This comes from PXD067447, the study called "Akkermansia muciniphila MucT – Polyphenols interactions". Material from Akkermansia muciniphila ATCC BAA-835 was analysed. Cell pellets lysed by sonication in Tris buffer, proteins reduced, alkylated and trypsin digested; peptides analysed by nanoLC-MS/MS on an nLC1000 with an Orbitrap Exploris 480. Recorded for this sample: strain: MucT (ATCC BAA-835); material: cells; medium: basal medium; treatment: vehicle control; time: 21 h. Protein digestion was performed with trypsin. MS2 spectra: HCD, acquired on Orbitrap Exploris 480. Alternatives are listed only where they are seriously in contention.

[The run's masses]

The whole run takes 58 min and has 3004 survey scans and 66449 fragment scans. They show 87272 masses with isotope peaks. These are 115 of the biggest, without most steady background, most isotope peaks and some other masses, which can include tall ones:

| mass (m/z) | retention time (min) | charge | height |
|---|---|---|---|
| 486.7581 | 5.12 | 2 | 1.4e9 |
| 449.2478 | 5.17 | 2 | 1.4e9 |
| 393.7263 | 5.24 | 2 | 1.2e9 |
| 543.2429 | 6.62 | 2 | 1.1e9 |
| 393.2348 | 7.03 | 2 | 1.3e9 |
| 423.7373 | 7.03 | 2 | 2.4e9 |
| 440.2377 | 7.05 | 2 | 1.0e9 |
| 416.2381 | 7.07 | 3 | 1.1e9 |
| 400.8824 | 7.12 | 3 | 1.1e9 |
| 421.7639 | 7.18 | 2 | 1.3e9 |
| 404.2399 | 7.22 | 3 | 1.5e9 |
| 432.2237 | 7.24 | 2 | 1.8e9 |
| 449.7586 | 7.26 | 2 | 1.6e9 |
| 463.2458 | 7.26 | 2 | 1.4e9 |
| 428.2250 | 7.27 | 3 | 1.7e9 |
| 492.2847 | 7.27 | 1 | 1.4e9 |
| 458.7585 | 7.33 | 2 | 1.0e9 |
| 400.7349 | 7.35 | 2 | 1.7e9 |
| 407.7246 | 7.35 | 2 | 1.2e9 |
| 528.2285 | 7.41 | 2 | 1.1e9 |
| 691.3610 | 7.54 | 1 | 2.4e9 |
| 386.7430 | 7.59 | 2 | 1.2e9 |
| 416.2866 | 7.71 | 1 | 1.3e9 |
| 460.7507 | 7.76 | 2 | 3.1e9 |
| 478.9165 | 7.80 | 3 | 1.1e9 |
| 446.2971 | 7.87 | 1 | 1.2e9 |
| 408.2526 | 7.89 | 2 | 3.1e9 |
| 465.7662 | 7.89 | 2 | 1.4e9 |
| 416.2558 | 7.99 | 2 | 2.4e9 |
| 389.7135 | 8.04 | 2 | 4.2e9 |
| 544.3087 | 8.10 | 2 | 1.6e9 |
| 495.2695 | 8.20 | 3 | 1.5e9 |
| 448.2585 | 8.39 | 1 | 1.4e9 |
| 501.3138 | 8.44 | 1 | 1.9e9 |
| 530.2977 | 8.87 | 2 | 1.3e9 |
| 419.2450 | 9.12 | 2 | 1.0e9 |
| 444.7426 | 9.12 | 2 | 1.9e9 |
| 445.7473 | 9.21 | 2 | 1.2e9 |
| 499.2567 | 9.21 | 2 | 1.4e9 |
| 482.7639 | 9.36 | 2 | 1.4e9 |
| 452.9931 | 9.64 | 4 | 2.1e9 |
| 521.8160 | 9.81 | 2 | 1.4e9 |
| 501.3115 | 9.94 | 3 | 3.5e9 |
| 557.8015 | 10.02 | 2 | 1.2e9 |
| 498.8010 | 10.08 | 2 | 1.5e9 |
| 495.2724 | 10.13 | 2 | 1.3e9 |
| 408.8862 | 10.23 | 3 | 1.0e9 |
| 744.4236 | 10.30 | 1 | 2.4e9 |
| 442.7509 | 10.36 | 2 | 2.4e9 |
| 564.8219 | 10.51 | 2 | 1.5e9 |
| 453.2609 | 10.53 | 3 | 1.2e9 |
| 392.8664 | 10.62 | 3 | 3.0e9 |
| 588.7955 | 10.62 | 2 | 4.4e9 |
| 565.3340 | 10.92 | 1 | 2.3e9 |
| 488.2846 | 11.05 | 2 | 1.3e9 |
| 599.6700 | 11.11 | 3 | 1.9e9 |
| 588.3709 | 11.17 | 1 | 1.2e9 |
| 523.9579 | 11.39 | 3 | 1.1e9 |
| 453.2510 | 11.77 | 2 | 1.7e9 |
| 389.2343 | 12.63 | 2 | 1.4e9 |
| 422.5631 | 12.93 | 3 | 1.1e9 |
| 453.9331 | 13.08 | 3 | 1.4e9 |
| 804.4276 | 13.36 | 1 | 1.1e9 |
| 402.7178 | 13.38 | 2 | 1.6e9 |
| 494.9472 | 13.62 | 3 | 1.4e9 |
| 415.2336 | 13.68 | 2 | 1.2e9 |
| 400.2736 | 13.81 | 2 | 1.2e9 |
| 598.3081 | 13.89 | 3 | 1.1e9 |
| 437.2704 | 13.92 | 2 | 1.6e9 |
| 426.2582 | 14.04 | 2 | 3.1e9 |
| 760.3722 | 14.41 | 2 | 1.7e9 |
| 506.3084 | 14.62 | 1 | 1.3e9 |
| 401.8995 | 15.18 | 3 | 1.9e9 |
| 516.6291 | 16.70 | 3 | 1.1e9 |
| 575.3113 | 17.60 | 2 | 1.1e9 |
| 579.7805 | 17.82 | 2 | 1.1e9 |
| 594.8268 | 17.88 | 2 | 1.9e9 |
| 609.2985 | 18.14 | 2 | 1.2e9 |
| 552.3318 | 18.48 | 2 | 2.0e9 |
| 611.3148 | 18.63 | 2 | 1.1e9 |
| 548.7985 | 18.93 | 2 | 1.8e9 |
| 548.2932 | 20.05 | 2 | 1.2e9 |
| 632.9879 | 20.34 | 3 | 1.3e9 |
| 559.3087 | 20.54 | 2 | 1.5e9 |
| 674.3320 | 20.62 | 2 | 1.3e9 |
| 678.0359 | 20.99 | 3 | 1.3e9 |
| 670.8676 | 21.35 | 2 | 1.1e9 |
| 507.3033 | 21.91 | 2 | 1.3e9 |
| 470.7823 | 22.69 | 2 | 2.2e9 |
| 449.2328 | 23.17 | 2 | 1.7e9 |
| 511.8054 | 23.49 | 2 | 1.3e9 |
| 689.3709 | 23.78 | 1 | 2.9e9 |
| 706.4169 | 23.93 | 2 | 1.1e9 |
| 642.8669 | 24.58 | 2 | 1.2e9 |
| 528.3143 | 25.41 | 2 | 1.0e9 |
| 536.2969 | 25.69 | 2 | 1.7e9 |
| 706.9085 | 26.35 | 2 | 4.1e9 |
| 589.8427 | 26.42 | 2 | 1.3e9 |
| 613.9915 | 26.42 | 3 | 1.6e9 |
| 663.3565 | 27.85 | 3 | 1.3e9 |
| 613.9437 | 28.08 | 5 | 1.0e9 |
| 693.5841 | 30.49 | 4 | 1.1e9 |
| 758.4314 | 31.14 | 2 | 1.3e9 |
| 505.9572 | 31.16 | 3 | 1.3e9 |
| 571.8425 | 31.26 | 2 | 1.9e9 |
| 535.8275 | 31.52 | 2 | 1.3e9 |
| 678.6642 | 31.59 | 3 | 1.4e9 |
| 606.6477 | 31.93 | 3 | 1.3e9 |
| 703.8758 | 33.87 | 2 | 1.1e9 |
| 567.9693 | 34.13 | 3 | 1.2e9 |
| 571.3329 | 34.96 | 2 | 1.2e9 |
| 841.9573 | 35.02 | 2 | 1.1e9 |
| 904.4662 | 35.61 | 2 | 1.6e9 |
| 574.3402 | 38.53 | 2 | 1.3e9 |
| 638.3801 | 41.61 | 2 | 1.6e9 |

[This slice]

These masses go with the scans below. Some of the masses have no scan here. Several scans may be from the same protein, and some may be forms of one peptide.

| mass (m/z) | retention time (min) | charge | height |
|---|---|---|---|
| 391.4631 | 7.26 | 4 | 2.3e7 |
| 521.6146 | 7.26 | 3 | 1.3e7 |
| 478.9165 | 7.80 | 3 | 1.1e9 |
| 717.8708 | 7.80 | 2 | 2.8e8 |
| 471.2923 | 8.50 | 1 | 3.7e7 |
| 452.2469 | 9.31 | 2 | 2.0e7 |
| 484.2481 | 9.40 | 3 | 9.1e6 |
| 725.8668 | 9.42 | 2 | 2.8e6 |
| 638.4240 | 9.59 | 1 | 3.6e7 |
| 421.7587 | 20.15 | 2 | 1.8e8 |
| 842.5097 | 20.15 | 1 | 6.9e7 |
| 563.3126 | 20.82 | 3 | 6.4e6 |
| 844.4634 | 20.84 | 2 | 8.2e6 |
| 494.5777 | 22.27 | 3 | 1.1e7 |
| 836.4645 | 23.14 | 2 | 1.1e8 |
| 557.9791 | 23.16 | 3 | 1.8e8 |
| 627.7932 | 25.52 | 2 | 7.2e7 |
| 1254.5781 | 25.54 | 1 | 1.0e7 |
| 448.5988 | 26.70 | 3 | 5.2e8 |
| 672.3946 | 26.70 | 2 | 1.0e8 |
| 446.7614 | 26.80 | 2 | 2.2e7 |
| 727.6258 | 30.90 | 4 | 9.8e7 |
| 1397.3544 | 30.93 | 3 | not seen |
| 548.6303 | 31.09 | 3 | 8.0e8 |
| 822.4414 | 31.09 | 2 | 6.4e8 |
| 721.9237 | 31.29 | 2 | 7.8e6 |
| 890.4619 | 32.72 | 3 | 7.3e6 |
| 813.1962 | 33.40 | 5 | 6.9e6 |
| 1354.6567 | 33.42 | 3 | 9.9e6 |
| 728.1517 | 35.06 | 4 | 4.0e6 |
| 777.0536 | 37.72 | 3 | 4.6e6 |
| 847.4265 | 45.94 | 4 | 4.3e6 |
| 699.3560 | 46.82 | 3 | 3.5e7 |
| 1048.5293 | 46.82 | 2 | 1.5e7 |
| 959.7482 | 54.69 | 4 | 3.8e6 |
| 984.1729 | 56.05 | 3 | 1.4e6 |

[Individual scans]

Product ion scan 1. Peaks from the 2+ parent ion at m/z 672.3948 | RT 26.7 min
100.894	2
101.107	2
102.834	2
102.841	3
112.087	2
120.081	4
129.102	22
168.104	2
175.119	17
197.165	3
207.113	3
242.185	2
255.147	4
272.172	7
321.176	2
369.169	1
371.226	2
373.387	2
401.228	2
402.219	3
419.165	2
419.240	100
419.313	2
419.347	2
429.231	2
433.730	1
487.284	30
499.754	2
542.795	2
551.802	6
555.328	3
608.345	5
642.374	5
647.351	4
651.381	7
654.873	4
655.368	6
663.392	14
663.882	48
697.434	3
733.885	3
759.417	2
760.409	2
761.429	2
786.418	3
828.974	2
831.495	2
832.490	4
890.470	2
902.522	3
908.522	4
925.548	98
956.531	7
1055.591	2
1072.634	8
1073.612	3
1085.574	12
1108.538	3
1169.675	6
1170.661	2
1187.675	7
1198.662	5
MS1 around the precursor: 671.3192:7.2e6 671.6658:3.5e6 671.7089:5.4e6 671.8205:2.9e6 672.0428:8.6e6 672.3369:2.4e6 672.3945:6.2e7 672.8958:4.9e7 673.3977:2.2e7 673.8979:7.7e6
What each peak is: y1 (175.119), y2 (272.172), y3 (419.240), y5 (647.351), y8^2 (487.284), y9^2 (551.802), y10^2 (608.345), b2 (242.185), b3 (371.226), b6 (697.434), b8 (925.548), b10 (1169.675), y2-NH3 (255.147), y3-H2O (401.228), y3-NH3 (402.219), y6-NH3 (786.418), y8-NH3 (956.531), y9-NH3 (1085.574), y9-H2O^2 (542.795), y10-NH3 (1198.662), b8-NH3 (908.522), b9-NH3 (1055.591), a1 (101.107), p-H2O^2 (663.392), p-NH3^2 (663.882), immonium R-NH3 (112.087), immonium F (120.081)
Possible sequences:
- KIEGIRLDFPR 99%
Protein: Ribosome hibernation promoting factor (Amuc_0999, B2UQU2)

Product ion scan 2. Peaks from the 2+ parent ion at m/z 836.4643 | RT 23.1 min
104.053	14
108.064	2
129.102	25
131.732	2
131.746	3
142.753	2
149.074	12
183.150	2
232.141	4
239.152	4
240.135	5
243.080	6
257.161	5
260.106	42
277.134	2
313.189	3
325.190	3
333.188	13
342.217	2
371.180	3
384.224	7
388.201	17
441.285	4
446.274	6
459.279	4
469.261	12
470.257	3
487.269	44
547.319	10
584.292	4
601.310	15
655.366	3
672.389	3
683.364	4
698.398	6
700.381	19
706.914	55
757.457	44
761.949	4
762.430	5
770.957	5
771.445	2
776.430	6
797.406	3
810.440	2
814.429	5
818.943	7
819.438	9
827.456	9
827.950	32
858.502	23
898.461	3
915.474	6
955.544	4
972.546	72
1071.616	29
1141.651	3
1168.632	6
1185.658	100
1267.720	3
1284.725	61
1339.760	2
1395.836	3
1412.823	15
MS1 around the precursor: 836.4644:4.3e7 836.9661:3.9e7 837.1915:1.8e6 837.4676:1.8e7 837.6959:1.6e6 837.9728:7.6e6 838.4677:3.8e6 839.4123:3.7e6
What each peak is: y2 (232.141), y3 (333.188), y4 (446.274), y5 (547.319), y7 (757.457), y8 (858.502), y9 (972.546), y10 (1071.616), y11 (1185.658), y12 (1284.725), y13 (1412.823), y13^2 (706.914), b2 (260.106), b3 (388.201), b4 (487.269), b5 (601.310), b6 (700.381), b7 (814.429), b8 (915.474), y11-NH3 (1168.632), y13-NH3^2 (698.398), y14-NH3^2 (762.430), b2-NH3 (243.080), b4-H2O (469.261), a6 (672.389), p-H2O^2 (827.456), p-NH3^2 (827.950), internal QK (257.161), internal VNV (313.189), internal KVNV (441.285), immonium M (104.053)
Possible sequences:
- MQKVNVNTPITITGR 99%
Protein: Ribosome hibernation promoting factor (Amuc_0999, B2UQU2)

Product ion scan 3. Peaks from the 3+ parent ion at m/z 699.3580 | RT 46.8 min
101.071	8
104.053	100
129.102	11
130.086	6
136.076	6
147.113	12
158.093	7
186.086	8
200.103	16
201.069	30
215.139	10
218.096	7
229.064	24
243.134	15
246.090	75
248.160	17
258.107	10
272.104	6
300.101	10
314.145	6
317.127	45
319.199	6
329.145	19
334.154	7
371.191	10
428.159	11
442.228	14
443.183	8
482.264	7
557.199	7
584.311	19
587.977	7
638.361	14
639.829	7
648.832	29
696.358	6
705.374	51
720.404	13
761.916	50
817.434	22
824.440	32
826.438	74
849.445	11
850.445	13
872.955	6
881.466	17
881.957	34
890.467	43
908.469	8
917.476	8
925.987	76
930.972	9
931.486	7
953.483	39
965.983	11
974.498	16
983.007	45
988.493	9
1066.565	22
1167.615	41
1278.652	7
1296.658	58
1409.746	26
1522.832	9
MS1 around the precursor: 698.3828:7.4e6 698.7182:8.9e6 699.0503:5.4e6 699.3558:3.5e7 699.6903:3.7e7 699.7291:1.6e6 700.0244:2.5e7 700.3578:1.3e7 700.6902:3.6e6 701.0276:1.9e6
What each peak is: y1 (147.113), y2 (248.160), y3 (319.199), y4 (482.264), y5 (638.361), y6 (824.440), y7 (953.483), y8 (1066.565), y9 (1167.615), y9^2 (584.311), y10 (1296.658), y10^2 (648.832), y11 (1409.746), y11^2 (705.374), y12 (1522.832), y12^2 (761.916), y13^2 (826.438), y14^2 (890.467), y15^2 (925.987), y16^2 (983.007), b2 (246.090), b3 (317.127), y1-H2O (129.102), y1-NH3 (130.086), y10-H2O (1278.652), y10-H2O^2 (639.829), y13-H2O^2 (817.434), y14-H2O^2 (881.466), y14-NH3^2 (881.957), y15-NH3^2 (917.476), y16-NH3^2 (974.498), b2-NH3 (229.064), b3-NH3 (300.101), b4-NH3 (428.159), b5-NH3 (557.199), a2 (218.096), internal NA-CO (158.093), internal NA (186.086), internal AQ (200.103), internal TL (215.139), internal EL (243.134), internal QE (258.107), internal NAQ (314.145), internal AQE (329.145), internal QEL (371.191), internal AQEL (442.228), immonium Q (101.071), immonium M (104.053), immonium Y (136.076)
Possible sequences:
- MNAQELIETLEWRYATK 99%
Protein: Nitroreductase (Amuc_1440, B2UKY9)

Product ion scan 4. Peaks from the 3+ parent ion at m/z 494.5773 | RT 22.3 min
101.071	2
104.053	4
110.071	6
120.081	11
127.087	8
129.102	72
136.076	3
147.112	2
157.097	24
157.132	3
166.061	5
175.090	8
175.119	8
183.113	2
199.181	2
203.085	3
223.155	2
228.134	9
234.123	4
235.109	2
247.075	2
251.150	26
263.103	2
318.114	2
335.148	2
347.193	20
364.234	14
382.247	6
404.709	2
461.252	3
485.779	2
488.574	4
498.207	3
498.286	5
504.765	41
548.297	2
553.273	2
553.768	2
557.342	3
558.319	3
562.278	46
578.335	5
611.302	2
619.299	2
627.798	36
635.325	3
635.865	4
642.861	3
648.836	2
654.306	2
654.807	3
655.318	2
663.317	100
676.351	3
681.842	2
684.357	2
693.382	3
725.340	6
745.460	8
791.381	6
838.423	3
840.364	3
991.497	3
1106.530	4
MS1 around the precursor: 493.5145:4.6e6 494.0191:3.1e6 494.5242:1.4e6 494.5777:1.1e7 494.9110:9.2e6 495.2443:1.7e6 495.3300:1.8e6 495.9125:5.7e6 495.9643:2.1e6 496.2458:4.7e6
What each peak is: y1 (175.119), y5 (693.382), y5^2 (347.193), y6^2 (404.709), y7^2 (461.252), y8^2 (504.765), y9^2 (562.278), y10^2 (627.798), y11^2 (663.317), b2 (157.097), b3 (228.134), b12^2 (654.306), y4-NH3 (548.297), y5-NH3 (676.351), y6-NH3 (791.381), y8-NH3 (991.497), y9-NH3 (1106.530), y9-H2O^2 (553.273), y9-NH3^2 (553.768), y11-NH3^2 (654.807), a2 (129.102), p-H2O^3 (488.574), internal AM-CO (175.090), internal AM (203.085), internal MD (247.075), internal AMD (318.114), immonium Q (101.071), immonium M (104.053), immonium Y (136.076)
Possible sequences:
- GVAMDSLDQYRAR 99%
Protein: Nitroreductase (Amuc_1440, B2UKY9)

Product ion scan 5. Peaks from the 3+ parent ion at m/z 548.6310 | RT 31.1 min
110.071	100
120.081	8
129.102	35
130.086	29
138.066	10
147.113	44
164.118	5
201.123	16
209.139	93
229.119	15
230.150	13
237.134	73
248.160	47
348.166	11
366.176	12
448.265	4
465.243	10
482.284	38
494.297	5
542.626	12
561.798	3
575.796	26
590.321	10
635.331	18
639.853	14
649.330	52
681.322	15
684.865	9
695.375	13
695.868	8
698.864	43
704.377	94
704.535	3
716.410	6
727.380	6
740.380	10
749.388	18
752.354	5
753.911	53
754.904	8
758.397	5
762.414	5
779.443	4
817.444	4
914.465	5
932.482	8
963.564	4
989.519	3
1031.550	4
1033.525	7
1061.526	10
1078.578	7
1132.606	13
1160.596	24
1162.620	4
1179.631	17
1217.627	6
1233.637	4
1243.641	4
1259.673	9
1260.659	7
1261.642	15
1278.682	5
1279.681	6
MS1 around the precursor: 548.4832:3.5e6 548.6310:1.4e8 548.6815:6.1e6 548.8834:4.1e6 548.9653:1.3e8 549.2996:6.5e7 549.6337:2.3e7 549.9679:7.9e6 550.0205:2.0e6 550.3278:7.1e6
What each peak is: y1 (147.113), y2 (248.160), y4 (494.297), y6 (779.443), y8 (963.564), y8^2 (482.284), y9 (1078.578), y10 (1179.631), y10^2 (590.321), y11^2 (639.853), y12^2 (704.377), y13^2 (753.911), b2 (237.134), b3 (366.176), b4 (465.243), b6 (681.322), b7 (752.354), b10^2 (575.796), b11^2 (649.330), b12^2 (698.864), b13^2 (749.388), y1-H2O (129.102), y1-NH3 (130.086), y2-H2O (230.150), y6-NH3 (762.414), y12-H2O^2 (695.375), y12-NH3^2 (695.868), b3-H2O (348.166), b13-H2O^2 (740.380), a2 (209.139), p-H2O^3 (542.626), internal VT (201.123), internal VE (229.119), immonium H (110.071), immonium F (120.081)
Possible sequences:
- HVEVTDAIREFVTK 99%
Protein: Ribosome hibernation promoting factor (Amuc_0999, B2UQU2)

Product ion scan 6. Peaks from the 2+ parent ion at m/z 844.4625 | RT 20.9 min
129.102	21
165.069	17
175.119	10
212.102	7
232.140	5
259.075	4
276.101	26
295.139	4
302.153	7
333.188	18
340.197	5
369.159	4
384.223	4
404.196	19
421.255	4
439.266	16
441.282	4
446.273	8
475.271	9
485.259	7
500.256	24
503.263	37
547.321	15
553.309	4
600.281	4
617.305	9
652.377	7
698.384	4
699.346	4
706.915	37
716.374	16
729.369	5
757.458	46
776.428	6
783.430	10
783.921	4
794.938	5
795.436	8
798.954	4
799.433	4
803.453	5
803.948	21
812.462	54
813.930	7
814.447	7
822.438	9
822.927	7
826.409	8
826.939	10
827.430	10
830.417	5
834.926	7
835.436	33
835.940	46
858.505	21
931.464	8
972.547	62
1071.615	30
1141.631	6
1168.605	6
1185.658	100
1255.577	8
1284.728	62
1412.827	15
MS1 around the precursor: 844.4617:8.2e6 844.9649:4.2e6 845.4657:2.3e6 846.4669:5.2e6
Against scan 2, this peptide measures about 16.00 Da heavier. The peaks in common include scan 2's y7, y8, y9, y10, y11, y12, y13 and y13^2. Moved by the same mass: scan 2's b2 to 276.101, b3 to 404.196, b4 to 503.263, b5 to 617.305, b6 to 716.374.
What each peak is: y1 (175.119), y2 (232.140), y3 (333.188), y4 (446.273), y5 (547.321), y7 (757.458), y8 (858.505), y9 (972.547), y10 (1071.615), y11 (1185.658), y12 (1284.728), y13 (1412.827), y13^2 (706.915), b2 (276.101), b3 (404.196), b4 (503.263), b5 (617.305), b6 (716.374), b7 (830.417), b8 (931.464), b2-CH4SO (212.102), b2-NH3 (259.075), b3-CH4SO (340.197), b4-CH4SO (439.266), b4-H2O (485.259), b5-CH4SO (553.309), b5-NH3 (600.281), b6-CH4SO (652.377), b6-NH3 (699.346), a4 (475.271), p-CH4SO^2 (812.462), internal KVNV (441.282)
Possible sequences:
- M[Oxidation]QKVNVNTPITITGR 99%
Protein: Ribosome hibernation promoting factor (Amuc_0999, B2UQU2)

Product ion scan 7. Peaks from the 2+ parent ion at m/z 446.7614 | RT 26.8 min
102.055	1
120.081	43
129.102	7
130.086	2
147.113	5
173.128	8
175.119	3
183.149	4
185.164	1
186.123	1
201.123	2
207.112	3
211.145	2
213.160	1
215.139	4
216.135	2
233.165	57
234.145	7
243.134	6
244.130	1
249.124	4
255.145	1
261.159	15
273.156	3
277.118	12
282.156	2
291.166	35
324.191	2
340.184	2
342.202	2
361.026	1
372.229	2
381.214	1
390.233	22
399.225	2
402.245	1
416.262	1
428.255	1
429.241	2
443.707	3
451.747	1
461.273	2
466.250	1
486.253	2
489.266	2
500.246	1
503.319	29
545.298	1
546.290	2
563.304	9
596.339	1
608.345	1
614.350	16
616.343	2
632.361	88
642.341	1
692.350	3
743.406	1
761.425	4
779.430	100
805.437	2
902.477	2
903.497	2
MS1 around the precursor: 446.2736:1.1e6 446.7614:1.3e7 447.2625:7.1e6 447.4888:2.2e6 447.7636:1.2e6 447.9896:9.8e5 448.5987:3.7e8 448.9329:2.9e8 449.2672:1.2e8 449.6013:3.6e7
What each peak is: y1 (147.113), y2 (234.145), y3 (291.166), y4 (390.233), y5 (503.319), y6 (632.361), y7 (779.430), b2 (261.159), y1-H2O (129.102), y1-NH3 (130.086), y2-H2O (216.135), y3-H2O (273.156), y6-H2O (614.350), y7-H2O (761.425), y7-H2O^2 (381.214), a2 (233.165), internal LV-CO (185.164), internal LV (213.160), internal EL-CO (215.139), internal EL (243.134), internal VGS (244.130), internal FE-CO (249.124), internal FE (277.118), internal ELV-H2O (324.191), internal ELV (342.202), internal ELVG (399.225), immonium E (102.055), immonium F (120.081)
Possible sequences:
- IFELVGSK 99%
Protein: Nitroreductase (Amuc_1440, B2UKY9)

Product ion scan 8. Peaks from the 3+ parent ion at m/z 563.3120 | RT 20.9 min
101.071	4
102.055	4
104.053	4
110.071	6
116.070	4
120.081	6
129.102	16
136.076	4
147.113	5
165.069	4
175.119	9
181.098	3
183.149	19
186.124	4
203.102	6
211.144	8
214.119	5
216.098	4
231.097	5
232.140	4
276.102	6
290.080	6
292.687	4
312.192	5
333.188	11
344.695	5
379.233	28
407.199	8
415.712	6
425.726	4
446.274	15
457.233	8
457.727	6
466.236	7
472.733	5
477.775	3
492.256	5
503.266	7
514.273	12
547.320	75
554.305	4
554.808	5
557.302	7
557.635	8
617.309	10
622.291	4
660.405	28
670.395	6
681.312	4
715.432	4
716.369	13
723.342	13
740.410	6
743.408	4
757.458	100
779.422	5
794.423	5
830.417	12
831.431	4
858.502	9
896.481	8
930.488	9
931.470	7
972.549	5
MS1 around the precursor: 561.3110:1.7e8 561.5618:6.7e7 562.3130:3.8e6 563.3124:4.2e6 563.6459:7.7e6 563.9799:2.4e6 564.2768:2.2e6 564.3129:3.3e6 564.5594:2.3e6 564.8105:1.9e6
The same neutral mass as scan 6, at another charge and at about the same time. Recurring here: scan 6's y1, y2, y3, y4, y5, y7, y8 and y9.
What each peak is: y1 (175.119), y2 (232.140), y3 (333.188), y4 (446.274), y5 (547.320), y6 (660.405), y7 (757.458), y7^2 (379.233), y8 (858.502), y9 (972.549), b2 (276.102), b4 (503.266), b5 (617.309), b6 (716.369), b7 (830.417), b7^2 (415.712), b8 (931.470), b8^2 (466.236), y9-H2O^2 (477.775), b7-NH3^2 (407.199), b8-H2O^2 (457.233), b8-NH3^2 (457.727), p-H2O^3 (557.302), p-NH3^3 (557.635), internal PI-CO (183.149), internal VN-CO (186.124), internal PI (211.144), internal VN (214.119), internal NT (216.098), internal TPI (312.192), immonium Q (101.071), immonium M (104.053)
Possible sequences:
- M[Oxidation]QKVNVNTPITITGR 99%
Protein: Ribosome hibernation promoting factor (Amuc_0999, B2UQU2)

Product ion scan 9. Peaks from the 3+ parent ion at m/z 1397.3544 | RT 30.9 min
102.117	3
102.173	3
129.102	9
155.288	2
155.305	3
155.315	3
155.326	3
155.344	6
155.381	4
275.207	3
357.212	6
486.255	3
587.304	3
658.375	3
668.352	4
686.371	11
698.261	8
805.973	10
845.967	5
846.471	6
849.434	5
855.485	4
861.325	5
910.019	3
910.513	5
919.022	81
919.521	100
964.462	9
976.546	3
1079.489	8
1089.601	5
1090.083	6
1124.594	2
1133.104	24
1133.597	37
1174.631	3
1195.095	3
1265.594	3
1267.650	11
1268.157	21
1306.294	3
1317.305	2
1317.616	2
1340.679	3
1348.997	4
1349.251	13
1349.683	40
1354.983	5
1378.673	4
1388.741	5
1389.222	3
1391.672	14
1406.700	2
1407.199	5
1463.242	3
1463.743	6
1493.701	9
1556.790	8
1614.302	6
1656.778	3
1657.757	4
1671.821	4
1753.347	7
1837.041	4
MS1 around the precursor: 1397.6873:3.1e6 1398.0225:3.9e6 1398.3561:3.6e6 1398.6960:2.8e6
What each peak is: y2 (275.207), y9 (1174.631), y13^2 (805.973), y15 (1837.041), y15^2 (919.022), y16^2 (976.546), y19^2 (1133.104), y22^2 (1267.650), y24^2 (1406.700), y25^2 (1463.242), b3 (357.212), b4 (486.255), b5 (587.304), b6 (686.371), b7 (849.434), b8 (964.462), b9 (1079.489), b11 (1265.594), b12 (1378.673), b13 (1493.701), b14 (1656.778), y1-H2O (129.102), y15-H2O^2 (910.019), y15-NH3^2 (910.513), y19-NH3^2 (1124.594), y23-NH3^2 (1340.679), b6-H2O (668.352), a6 (658.375), p-NH3^3 (1391.672), y15^2 iso1 (919.521), y19^2 iso1 (1133.597), y22^2 iso1 (1268.157), y24^2 iso1 (1407.199), y25^2 iso1 (1463.743)
Possible sequences:
- KLDETVYDDSVLDYPGDSPEDPEPLLIHRESYNLKK 99%
Protein: Ribosome hibernation promoting factor (Amuc_0999, B2UQU2)

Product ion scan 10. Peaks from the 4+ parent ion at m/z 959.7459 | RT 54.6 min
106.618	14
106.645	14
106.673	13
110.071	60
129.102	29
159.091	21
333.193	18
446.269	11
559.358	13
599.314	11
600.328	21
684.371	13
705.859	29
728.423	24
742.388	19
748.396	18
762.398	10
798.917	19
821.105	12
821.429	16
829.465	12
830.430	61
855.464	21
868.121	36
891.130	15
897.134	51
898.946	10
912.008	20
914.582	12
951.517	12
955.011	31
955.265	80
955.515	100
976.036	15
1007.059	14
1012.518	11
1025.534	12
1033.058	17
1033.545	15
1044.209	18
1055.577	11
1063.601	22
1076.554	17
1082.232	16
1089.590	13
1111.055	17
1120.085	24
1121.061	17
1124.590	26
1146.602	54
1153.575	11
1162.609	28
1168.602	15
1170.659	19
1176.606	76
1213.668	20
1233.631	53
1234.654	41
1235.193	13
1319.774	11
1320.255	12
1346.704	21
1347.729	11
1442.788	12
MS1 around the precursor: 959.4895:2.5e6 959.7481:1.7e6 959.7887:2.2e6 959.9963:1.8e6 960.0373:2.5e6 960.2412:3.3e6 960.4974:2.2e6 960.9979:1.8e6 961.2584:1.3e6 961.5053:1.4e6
What each peak is: y2 (333.193), y6 (762.398), y10 (1146.602), y11 (1233.631), y12 (1346.704), y13^2 (742.388), y19^2 (1055.577), y20^2 (1120.085), b12^2 (705.859), b15^2 (898.946), b18^2 (1076.554), b20^2 (1176.606), b21^3 (830.430), b22^3 (868.121), b23^3 (897.134), b28^3 (1044.209), b30^3 (1124.590), y1-H2O (129.102), b19-H2O^2 (1111.055), p-H2O^4 (955.011), immonium H (110.071), immonium W (159.091), p-H2O^4 iso1 (955.265), p-H2O^4 iso2 (955.515)
Possible sequences:
- VFNPDRRIPAEDWEALLESLHLSPSSLGLQMWK selected as M+1 90%
Protein: Nitroreductase (Amuc_1440, B2UKY9)

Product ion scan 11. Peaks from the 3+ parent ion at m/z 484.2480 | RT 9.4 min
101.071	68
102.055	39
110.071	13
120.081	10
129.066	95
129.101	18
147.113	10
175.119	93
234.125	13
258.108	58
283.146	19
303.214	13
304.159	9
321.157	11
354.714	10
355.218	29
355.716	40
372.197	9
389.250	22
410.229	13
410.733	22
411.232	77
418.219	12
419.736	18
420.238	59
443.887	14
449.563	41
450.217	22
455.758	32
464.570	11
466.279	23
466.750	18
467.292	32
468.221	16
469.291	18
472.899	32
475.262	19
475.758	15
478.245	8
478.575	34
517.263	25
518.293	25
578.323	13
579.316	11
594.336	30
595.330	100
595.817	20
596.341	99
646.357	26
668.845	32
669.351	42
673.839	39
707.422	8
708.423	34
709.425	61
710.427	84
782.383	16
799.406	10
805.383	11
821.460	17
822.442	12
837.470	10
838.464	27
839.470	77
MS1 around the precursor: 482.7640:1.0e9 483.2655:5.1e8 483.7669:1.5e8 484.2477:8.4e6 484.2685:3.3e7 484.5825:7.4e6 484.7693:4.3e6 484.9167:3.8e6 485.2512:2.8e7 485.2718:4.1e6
What each peak is: y1 (175.119), y3 (389.250), y4 (518.293), y5 (646.357), y10^2 (668.845), b6 (805.383), p-H2O^3 (478.245), p-NH3^3 (478.575), immonium Q (101.071), immonium E (102.055), immonium H (110.071), y10^2 iso1 (669.351)
Possible sequences:
- NYRPHHQETIR 90%
Protein: a variant or close relative of Ribosome hibernation promoting factor (Amuc_0999, B2UQU2)
Likely interfering peptide: GAEIQYKR (2+), giving b2 (129.066), b3 (258.108), y2 (303.214), y3 (466.279), y4 (594.336), y5 (707.422)

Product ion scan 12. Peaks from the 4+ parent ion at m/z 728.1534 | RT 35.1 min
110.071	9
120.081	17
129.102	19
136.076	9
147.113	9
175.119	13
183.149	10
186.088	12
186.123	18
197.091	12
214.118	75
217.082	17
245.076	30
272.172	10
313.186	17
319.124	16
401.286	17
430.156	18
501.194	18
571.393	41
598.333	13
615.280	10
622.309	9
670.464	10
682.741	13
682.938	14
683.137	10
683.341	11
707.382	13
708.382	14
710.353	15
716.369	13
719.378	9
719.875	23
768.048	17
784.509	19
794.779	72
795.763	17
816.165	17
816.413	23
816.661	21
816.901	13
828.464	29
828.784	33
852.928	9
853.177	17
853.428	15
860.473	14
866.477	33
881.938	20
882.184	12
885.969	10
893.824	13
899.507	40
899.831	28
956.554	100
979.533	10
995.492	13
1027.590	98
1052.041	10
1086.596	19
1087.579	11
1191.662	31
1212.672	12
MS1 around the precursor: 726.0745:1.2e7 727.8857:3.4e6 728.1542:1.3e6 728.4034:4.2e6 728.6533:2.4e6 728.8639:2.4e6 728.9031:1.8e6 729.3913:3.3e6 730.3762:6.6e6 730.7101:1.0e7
What each peak is: y1 (147.113), y17^2 (979.533), y19^2 (1086.596), y21^2 (1191.662), y21^3 (794.779), y22^3 (828.464), y23^3 (866.477), y24^3 (899.507), b2 (214.118), b3 (313.186), y1-H2O (129.102), b2-NH3 (197.091), a2 (186.123), immonium H (110.071), immonium F (120.081)
Possible sequences:
- VNVNTPITITGRHVEVTDAIREFVTK 90%
Protein: Ribosome hibernation promoting factor (Amuc_0999, B2UQU2)

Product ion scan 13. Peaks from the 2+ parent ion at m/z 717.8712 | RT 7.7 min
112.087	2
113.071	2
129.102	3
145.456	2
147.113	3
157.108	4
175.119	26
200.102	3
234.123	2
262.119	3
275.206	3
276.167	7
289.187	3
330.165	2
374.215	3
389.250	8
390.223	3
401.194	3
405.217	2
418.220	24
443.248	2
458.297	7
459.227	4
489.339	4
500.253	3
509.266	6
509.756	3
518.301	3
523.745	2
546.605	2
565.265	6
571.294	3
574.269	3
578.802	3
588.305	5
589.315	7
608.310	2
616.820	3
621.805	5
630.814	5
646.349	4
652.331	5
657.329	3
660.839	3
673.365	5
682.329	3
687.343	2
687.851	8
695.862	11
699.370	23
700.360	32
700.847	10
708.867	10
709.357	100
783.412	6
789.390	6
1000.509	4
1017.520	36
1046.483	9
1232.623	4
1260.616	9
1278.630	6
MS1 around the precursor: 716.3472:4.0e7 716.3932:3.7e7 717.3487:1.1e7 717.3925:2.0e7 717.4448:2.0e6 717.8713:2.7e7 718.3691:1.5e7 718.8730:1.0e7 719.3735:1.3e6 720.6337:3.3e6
What each peak is: y1 (175.119), y3 (389.250), y4 (518.301), y5 (646.349), y6 (783.412), y8 (1017.520), y8^2 (509.266), y10^2 (660.839), b2 (262.119), b3 (418.220), b5 (652.331), b6 (789.390), b7^2 (459.227), b8 (1046.483), b8^2 (523.745), b9^2 (574.269), b10 (1260.616), b10^2 (630.814), y1-H2O (157.108), y8-NH3 (1000.509), y8-H2O^2 (500.253), y9-NH3^2 (578.802), b3-NH3 (401.194), b9-H2O^2 (565.265), b10-H2O^2 (621.805), a2 (234.123), a3 (390.223), a10 (1232.623), p-H2O^2 (708.867), p-NH3^2 (709.357), immonium R-NH3 (112.087)
Possible sequences:
- NFRPHHQETIR 99%
Protein: Ribosome hibernation promoting factor (Amuc_0999, B2UQU2)

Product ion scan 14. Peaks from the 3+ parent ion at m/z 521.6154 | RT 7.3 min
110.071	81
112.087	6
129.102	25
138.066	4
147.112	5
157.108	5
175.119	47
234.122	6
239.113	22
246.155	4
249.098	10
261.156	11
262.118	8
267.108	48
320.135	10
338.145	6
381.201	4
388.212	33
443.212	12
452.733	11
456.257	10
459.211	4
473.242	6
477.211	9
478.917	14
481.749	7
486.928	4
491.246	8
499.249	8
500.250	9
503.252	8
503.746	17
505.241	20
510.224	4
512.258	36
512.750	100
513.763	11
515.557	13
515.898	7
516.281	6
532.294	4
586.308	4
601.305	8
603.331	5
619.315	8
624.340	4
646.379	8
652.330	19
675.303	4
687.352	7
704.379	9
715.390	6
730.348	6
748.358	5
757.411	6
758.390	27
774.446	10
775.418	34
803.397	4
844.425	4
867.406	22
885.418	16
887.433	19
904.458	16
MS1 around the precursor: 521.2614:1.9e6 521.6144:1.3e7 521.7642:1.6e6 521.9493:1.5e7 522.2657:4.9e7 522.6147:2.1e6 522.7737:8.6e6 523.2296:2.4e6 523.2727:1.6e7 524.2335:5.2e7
Compared with scan 13, this peptide measures about 128.10 Da heavier. Shared peaks include scan 13's b2 and b5. Shifted by that mass: scan 13's y5 to 774.446 (y6 here).
What each peak is: y1 (147.112), y6 (774.446), y7^2 (456.257), b2 (262.118), b5 (652.330), y1-H2O (129.102), a2 (234.122), a5 (624.340), immonium H (110.071), immonium R-NH3 (112.087)
Possible sequences:
- NFRPHHQETIRK 90%
Protein: Ribosome hibernation promoting factor (Amuc_0999, B2UQU2)

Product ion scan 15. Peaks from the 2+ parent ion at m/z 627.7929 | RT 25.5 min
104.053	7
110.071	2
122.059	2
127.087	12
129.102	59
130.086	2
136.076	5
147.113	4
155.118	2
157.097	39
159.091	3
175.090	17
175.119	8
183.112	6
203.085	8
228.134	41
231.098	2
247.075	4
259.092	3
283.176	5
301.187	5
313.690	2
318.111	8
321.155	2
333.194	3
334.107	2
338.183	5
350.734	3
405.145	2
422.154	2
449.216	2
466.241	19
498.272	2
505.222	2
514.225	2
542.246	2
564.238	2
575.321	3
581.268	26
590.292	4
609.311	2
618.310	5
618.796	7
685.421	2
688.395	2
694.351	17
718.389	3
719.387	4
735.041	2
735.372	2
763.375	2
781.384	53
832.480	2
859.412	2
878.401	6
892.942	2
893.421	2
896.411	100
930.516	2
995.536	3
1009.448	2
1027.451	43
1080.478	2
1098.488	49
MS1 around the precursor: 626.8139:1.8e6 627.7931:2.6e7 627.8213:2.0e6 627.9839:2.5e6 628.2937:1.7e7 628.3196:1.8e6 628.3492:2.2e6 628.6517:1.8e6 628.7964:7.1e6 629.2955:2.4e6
Relative to scan 4, the neutral mass is about 227.14 Da lighter. Recurring here: scan 4's b2, b3 and y1. Moved by the same mass, divided by the ion's charge: that scan's y5 to 466.241 (y3 here), y10^2 to 514.225 (y8^2 here).
What each peak is: y1 (175.119), y2 (338.183), y3 (466.241), y4 (581.268), y5 (694.351), y6 (781.384), y7 (896.411), y8 (1027.451), y8^2 (514.225), y9 (1098.488), b2 (157.097), b3 (228.134), y2-NH3 (321.155), y3-NH3 (449.216), y4-NH3 (564.238), y6-H2O (763.375), y7-H2O (878.401), y8-H2O (1009.448), y8-H2O^2 (505.222), a2 (129.102), internal AM-CO (175.090), internal AM (203.085), internal MD (247.075), internal AMD (318.111), internal MDS (334.107), internal AMDS (405.145), immonium M (104.053), immonium Y (136.076)
Possible sequences:
- GVAMDSLDQYR 99%
Protein: Nitroreductase (Amuc_1440, B2UKY9)

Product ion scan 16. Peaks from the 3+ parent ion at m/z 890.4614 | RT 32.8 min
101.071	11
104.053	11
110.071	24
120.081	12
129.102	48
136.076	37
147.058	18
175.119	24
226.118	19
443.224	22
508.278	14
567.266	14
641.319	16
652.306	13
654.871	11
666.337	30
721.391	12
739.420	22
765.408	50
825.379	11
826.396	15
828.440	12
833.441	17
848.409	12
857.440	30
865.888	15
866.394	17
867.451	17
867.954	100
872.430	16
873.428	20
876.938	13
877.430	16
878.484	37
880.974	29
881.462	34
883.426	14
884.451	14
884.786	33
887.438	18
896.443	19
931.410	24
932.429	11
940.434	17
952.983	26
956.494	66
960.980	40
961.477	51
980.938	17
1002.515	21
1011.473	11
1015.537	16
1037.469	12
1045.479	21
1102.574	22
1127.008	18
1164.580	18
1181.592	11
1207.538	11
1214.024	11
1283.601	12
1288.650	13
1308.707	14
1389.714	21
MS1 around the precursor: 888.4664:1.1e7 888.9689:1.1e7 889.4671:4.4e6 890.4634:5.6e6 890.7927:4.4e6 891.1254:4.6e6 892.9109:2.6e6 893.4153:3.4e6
What each peak is: y1 (175.119), y4 (567.266), y5 (666.337), y6 (765.408), y7 (878.484), y8 (1015.537), y8^2 (508.278), y9 (1102.574), y11 (1288.650), y12 (1389.714), y15^2 (857.440), b7 (828.440), b8 (956.494), b10 (1181.592), b16^2 (896.443), b17^2 (952.983), b18^2 (1002.515), b10-NH3 (1164.580), b16-H2O^2 (887.438), p-H2O^3 (884.451), p-NH3^3 (884.786), immonium Q (101.071), immonium H (110.071), immonium F (120.081)
Possible sequences:
- LREVSWGQPQVTDASHLVVFC[Propionamide]AR 70%
Protein: Nitroreductase (Amuc_1440, B2UKY9), if the peptide is right

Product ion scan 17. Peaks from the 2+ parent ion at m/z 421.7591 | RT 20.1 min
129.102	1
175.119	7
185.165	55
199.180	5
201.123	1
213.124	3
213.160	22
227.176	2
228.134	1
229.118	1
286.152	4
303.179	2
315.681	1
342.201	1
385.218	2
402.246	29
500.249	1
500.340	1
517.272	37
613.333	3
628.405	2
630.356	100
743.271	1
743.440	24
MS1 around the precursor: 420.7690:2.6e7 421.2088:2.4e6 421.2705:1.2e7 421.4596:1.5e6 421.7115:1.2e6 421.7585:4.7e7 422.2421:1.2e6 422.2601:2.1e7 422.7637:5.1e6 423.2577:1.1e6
What each peak is: y1 (175.119), y2 (303.179), y3 (402.246), y4 (517.272), y5 (630.356), y5^2 (315.681), y6 (743.440), b2 (213.160), y2-NH3 (286.152), y3-NH3 (385.218), y4-NH3 (500.249), y5-NH3 (613.333), a2 (185.165), internal LL-CO (199.180), internal LD-CO (201.123), internal LL (227.176), internal VQ (228.134), internal LD (229.118), internal LLD (342.201)
Possible sequences:
- VLLDVQR 99%
Protein: Ribosome hibernation promoting factor (Amuc_0999, B2UQU2)

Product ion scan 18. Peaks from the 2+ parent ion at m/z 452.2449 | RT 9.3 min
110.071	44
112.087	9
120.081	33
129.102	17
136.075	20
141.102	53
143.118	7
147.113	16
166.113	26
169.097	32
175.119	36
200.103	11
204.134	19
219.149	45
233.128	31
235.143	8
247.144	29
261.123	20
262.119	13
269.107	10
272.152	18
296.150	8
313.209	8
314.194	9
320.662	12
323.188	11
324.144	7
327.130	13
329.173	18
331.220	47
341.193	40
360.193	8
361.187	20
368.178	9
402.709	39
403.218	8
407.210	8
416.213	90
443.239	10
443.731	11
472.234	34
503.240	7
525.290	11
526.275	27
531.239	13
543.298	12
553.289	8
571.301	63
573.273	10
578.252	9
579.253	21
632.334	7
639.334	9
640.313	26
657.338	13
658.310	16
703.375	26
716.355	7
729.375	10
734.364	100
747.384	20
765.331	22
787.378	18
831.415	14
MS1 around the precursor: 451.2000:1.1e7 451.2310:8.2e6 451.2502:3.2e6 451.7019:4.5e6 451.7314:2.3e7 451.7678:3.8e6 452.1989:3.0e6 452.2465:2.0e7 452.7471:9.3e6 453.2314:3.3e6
What each peak is: y1 (175.119), y2 (331.220), y4 (543.298), y4^2 (272.152), y5 (657.338), y5^2 (329.173), y6^2 (402.709), b2 (247.144), b3 (361.187), b5 (573.273), b6 (729.375), y2-H2O (313.209), y2-NH3 (314.194), y4-H2O (525.290), y4-NH3 (526.275), y5-H2O (639.334), y5-NH3 (640.313), y5-NH3^2 (320.662), y6-NH3 (787.378), a2 (219.149), p-H2O^2 (443.239), p-NH3^2 (443.731), internal NPD (327.130), immonium R-NH3 (112.087), immonium F (120.081)
Possible sequences:
- VFNPDRR 99%
Protein: Nitroreductase (Amuc_1440, B2UKY9)
Likely interfering peptide: APYVMHGK (2+), giving y1 (147.113), b2 (169.097), y2 (204.134), y3 (341.193), y4 (472.234), y5 (571.301), y6 (734.364), y7 (831.415)

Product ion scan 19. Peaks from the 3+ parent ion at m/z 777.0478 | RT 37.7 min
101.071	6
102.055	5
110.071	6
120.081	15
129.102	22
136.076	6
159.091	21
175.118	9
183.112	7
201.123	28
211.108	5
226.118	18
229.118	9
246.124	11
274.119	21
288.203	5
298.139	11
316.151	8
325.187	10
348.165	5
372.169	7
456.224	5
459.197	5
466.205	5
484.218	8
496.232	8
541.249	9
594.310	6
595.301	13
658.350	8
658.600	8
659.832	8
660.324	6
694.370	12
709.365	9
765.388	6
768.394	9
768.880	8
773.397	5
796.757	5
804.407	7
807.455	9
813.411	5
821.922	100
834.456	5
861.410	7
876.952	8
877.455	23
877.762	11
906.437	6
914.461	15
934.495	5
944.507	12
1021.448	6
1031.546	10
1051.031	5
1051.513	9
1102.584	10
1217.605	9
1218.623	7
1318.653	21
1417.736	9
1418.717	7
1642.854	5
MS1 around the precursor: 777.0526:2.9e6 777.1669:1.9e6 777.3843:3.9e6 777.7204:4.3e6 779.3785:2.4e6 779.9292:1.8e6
What each peak is: y1 (175.118), y4 (496.232), y5 (595.301), y6 (694.370), y7 (807.455), y8 (944.507), y9 (1031.546), y10 (1102.584), y11 (1217.605), y12 (1318.653), y12^2 (659.832), y13 (1417.736), y13^2 (709.365), y14^2 (773.397), y15 (1642.854), y15^2 (821.922), y17^2 (914.461), b2 (229.118), b3 (316.151), y15-NH3^2 (813.411), y16-H2O^2 (876.952), b2-H2O (211.108), b3-H2O (298.139), b4-H2O (484.218), a1 (102.055), a2 (201.123), internal QP (226.118), internal SW-CO (246.124), internal SW (274.119), internal PQV (325.187), internal WGQ (372.169), internal SWGQ (459.197), immonium Q (101.071), immonium H (110.071), immonium F (120.081), immonium W (159.091)
Possible sequences:
- EVSWGQPQVTDASHLVVFCAR 90%
Protein: Nitroreductase (Amuc_1440, B2UKY9)

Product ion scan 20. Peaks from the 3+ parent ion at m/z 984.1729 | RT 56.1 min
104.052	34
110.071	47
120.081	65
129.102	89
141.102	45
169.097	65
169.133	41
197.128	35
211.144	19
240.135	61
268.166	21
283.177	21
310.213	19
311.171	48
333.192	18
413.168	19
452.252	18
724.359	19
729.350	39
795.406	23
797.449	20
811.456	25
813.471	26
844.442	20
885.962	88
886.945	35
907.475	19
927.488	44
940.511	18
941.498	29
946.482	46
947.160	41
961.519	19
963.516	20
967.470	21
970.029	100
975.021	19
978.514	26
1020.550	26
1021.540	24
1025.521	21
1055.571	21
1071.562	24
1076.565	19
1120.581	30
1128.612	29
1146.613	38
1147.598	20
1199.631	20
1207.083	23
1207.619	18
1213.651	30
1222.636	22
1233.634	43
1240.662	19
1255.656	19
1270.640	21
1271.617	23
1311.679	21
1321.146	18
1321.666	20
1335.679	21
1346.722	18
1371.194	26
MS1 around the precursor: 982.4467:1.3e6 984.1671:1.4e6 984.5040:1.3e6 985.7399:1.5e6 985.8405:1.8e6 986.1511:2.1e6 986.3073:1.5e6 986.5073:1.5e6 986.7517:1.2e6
What each peak is: y2 (333.192), y10 (1146.613), y11 (1233.634), y12 (1346.722), y17^2 (963.516), y19^2 (1055.571), y22^2 (1270.640), y25^3 (946.482), b2 (211.144), y1-H2O (129.102), b10-H2O (1120.581), p-NH3^3 (978.514), immonium M (104.052), immonium H (110.071)
Possible sequences:
- IPAEDWEALLESLHLSPSSLGLQMWK 90%
Protein: Nitroreductase (Amuc_1440, B2UKY9)

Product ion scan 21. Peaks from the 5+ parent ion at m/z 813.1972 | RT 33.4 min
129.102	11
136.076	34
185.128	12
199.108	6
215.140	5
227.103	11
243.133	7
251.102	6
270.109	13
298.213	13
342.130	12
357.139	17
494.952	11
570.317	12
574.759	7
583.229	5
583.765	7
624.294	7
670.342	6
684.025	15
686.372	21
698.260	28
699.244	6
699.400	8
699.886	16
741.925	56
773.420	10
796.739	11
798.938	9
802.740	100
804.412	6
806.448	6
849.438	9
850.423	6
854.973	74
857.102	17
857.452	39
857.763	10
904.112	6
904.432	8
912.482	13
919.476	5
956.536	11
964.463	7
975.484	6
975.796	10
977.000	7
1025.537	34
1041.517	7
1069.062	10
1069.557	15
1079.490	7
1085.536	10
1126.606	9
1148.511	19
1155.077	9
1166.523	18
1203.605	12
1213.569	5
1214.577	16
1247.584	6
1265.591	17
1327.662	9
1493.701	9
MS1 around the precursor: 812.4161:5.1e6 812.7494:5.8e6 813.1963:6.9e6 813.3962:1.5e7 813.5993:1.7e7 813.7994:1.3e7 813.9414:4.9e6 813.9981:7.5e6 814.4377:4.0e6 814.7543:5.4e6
Relative to scan 9, this peptide measures about 128.09 Da lighter. Shared peaks include scan 9's b6, b7, b8, b9, b11 and b13. Shifted by that mass, divided by the ion's charge: that scan's y13^2 to 741.925 (y12^2 here), y15^2 to 854.973 (y14^2 here), y16^2 to 912.482 (y15^2 here), y22^2 to 1203.605 (y21^2 here).
What each peak is: y12^2 (741.925), y12^3 (494.952), y13^2 (806.448), y14^2 (854.973), y14^3 (570.317), y15^2 (912.482), y16^2 (977.000), y17^2 (1025.537), y17^3 (684.025), y20^2 (1155.077), y21^2 (1203.605), y21^3 (802.740), b6 (686.372), b7 (849.438), b8 (964.463), b9 (1079.490), b10 (1166.523), b10^2 (583.765), b11 (1265.591), b13 (1493.701), y1-H2O (129.102), b10-H2O (1148.511), b10-H2O^2 (574.759), b11-H2O (1247.584), b11-H2O^2 (624.294), internal PE-CO (199.108), internal PE (227.103), internal SY (251.102), internal PGD (270.109), internal PED (342.130), internal PGDS (357.139), immonium Y (136.076)
Possible sequences:
- KLDETVYDDSVLDYPGDSPEDPEPLLIHRESYNLK 90%
Protein: Ribosome hibernation promoting factor (Amuc_0999, B2UQU2)

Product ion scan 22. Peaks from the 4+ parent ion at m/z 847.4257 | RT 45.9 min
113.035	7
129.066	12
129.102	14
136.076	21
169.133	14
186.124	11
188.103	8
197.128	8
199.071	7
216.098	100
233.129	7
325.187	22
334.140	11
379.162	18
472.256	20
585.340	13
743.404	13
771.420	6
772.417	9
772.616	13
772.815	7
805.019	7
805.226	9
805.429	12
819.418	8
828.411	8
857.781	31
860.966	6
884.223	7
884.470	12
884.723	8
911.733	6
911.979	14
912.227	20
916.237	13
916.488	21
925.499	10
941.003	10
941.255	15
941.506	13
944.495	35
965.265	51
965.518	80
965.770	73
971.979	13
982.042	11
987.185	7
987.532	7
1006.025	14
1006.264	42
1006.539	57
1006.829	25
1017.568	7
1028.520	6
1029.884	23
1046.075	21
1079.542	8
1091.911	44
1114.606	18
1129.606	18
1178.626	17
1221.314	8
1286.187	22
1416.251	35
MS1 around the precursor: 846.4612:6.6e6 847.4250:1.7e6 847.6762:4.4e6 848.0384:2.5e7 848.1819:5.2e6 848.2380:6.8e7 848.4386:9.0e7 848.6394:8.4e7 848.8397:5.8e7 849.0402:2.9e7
What each peak is: y14^2 (828.411), y17^2 (971.979), y18^2 (1028.520), y14-H2O^2 (819.418), immonium Y (136.076)
Possible sequences:
- ILHLENSPYYTLCALALGYRNEEADKYAR 60%
Protein: Nitroreductase (Amuc_1440, B2UKY9), if the peptide is right

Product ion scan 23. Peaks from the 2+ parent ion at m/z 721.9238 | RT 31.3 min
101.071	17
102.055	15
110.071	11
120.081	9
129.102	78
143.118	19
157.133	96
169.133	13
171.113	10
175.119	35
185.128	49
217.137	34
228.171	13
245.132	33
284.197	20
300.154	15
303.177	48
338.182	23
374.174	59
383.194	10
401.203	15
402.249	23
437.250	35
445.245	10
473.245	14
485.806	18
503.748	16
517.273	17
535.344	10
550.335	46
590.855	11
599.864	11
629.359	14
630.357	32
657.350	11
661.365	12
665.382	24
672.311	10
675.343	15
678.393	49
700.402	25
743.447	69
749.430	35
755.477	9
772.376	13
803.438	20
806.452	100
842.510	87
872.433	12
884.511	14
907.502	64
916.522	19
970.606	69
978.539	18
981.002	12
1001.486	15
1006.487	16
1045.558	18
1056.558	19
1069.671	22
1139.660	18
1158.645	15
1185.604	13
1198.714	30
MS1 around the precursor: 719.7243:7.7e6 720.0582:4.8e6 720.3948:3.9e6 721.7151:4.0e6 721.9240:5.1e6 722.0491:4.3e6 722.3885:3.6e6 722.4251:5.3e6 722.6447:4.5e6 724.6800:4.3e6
Relative to scan 17, this peptide measures about 600.33 Da heavier. The peaks in common include scan 17's y1, y2, y3, y4, y5 and y6.
What each peak is: y1 (175.119), y2 (303.177), y3 (402.249), y4 (517.273), y5 (630.357), y6 (743.447), y7 (842.510), y8 (970.606), y8^2 (485.806), y9 (1069.671), y9^2 (535.344), y10 (1198.714), y10^2 (599.864), y11^2 (665.382), b2 (245.132), b3 (374.174), b4 (473.245), b6 (700.402), y10-H2O^2 (590.855), a2 (217.137), a4 (445.245), immonium Q (101.071), immonium E (102.055)
Possible sequences:
- IMEVKVLLDVQR 99%
Protein: Ribosome hibernation promoting factor (Amuc_0999, B2UQU2)
Likely interfering peptide: AIDTLKLEGDEATGAQIVYR (3+), giving b2 (185.128), b3 (300.154), y2 (338.182), b4 (401.203), y3 (437.250), y4 (550.335), y5 (678.393), y6 (749.430), y7 (806.452), b8 (884.511), y8 (907.502), y9 (978.539), b10 (1056.558), b11 (1185.604)

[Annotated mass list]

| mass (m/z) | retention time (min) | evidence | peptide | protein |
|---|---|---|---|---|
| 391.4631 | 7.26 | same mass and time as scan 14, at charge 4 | NFRPHHQETIRK | Ribosome hibernation promoting factor (B2UQU2) |
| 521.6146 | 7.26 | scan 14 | NFRPHHQETIRK | Ribosome hibernation promoting factor (B2UQU2) |
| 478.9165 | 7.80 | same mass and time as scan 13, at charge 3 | NFRPHHQETIR | Ribosome hibernation promoting factor (B2UQU2) |
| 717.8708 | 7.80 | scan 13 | NFRPHHQETIR | Ribosome hibernation promoting factor (B2UQU2) |
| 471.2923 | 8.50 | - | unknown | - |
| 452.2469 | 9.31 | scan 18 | VFNPDRR | Nitroreductase (B2UKY9) |
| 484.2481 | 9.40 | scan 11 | NYRPHHQETIR | a variant or close relative of Ribosome hibernation promoting factor (B2UQU2) |
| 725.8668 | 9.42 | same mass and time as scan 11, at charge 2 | NYRPHHQETIR | a variant or close relative of Ribosome hibernation promoting factor (B2UQU2) |
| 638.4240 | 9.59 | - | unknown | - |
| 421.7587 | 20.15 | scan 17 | VLLDVQR | Ribosome hibernation promoting factor (B2UQU2) |
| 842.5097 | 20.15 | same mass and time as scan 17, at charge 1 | VLLDVQR | Ribosome hibernation promoting factor (B2UQU2) |
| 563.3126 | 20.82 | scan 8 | M[Oxidation]QKVNVNTPITITGR | Ribosome hibernation promoting factor (B2UQU2) |
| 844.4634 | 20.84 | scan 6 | M[Oxidation]QKVNVNTPITITGR | Ribosome hibernation promoting factor (B2UQU2) |
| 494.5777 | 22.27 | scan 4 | GVAMDSLDQYRAR | Nitroreductase (B2UKY9) |
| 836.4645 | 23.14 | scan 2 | MQKVNVNTPITITGR | Ribosome hibernation promoting factor (B2UQU2) |
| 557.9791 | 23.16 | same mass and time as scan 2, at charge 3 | MQKVNVNTPITITGR | Ribosome hibernation promoting factor (B2UQU2) |
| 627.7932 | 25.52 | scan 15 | GVAMDSLDQYR | Nitroreductase (B2UKY9) |
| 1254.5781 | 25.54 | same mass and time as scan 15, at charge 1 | GVAMDSLDQYR | Nitroreductase (B2UKY9) |
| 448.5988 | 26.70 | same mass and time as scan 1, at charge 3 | KIEGIRLDFPR | Ribosome hibernation promoting factor (B2UQU2) |
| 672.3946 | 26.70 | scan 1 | KIEGIRLDFPR | Ribosome hibernation promoting factor (B2UQU2) |
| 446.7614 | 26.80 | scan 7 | IFELVGSK | Nitroreductase (B2UKY9) |
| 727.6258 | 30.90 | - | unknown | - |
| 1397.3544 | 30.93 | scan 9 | KLDETVYDDSVLDYPGDSPEDPEPLLIHRESYNLKK | Ribosome hibernation promoting factor (B2UQU2) |
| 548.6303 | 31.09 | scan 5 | HVEVTDAIREFVTK | Ribosome hibernation promoting factor (B2UQU2) |
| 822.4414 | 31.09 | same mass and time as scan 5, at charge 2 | HVEVTDAIREFVTK | Ribosome hibernation promoting factor (B2UQU2) |
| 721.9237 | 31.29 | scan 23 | IMEVKVLLDVQR | Ribosome hibernation promoting factor (B2UQU2) |
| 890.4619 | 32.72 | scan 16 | LREVSWGQPQVTDASHLVVFC[Propionamide]AR (uncertain) | Nitroreductase (B2UKY9), if the peptide is right |
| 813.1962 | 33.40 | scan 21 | KLDETVYDDSVLDYPGDSPEDPEPLLIHRESYNLK | Ribosome hibernation promoting factor (B2UQU2) |
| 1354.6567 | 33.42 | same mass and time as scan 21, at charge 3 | KLDETVYDDSVLDYPGDSPEDPEPLLIHRESYNLK | Ribosome hibernation promoting factor (B2UQU2) |
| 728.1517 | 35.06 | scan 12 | VNVNTPITITGRHVEVTDAIREFVTK | Ribosome hibernation promoting factor (B2UQU2) |
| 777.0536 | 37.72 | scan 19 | EVSWGQPQVTDASHLVVFCAR | Nitroreductase (B2UKY9) |
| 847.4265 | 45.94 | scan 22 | ILHLENSPYYTLCALALGYRNEEADKYAR (uncertain) | Nitroreductase (B2UKY9), if the peptide is right |
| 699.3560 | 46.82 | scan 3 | MNAQELIETLEWRYATK | Nitroreductase (B2UKY9) |
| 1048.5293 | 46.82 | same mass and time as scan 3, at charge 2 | MNAQELIETLEWRYATK | Nitroreductase (B2UKY9) |
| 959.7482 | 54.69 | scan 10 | VFNPDRRIPAEDWEALLESLHLSPSSLGLQMWK selected as M+1 | Nitroreductase (B2UKY9) |
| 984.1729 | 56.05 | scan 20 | IPAEDWEALLESLHLSPSSLGLQMWK | Nitroreductase (B2UKY9) |

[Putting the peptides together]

- Scans 1, 2, 5, 6, 8, 9, 11, 12, 13, 14, 17, 21 and 23: 11 peptides of Ribosome hibernation promoting factor (Amuc_0999, B2UQU2) or of its close relatives.
- Scans 3, 4, 7, 10, 15, 18, 19 and 20: 8 peptides of Nitroreductase (Amuc_1440, B2UKY9). These scans cover residues 3-52, 67-87 and 107-127 of its 215 residues. Scans 16 and 22 may belong here too.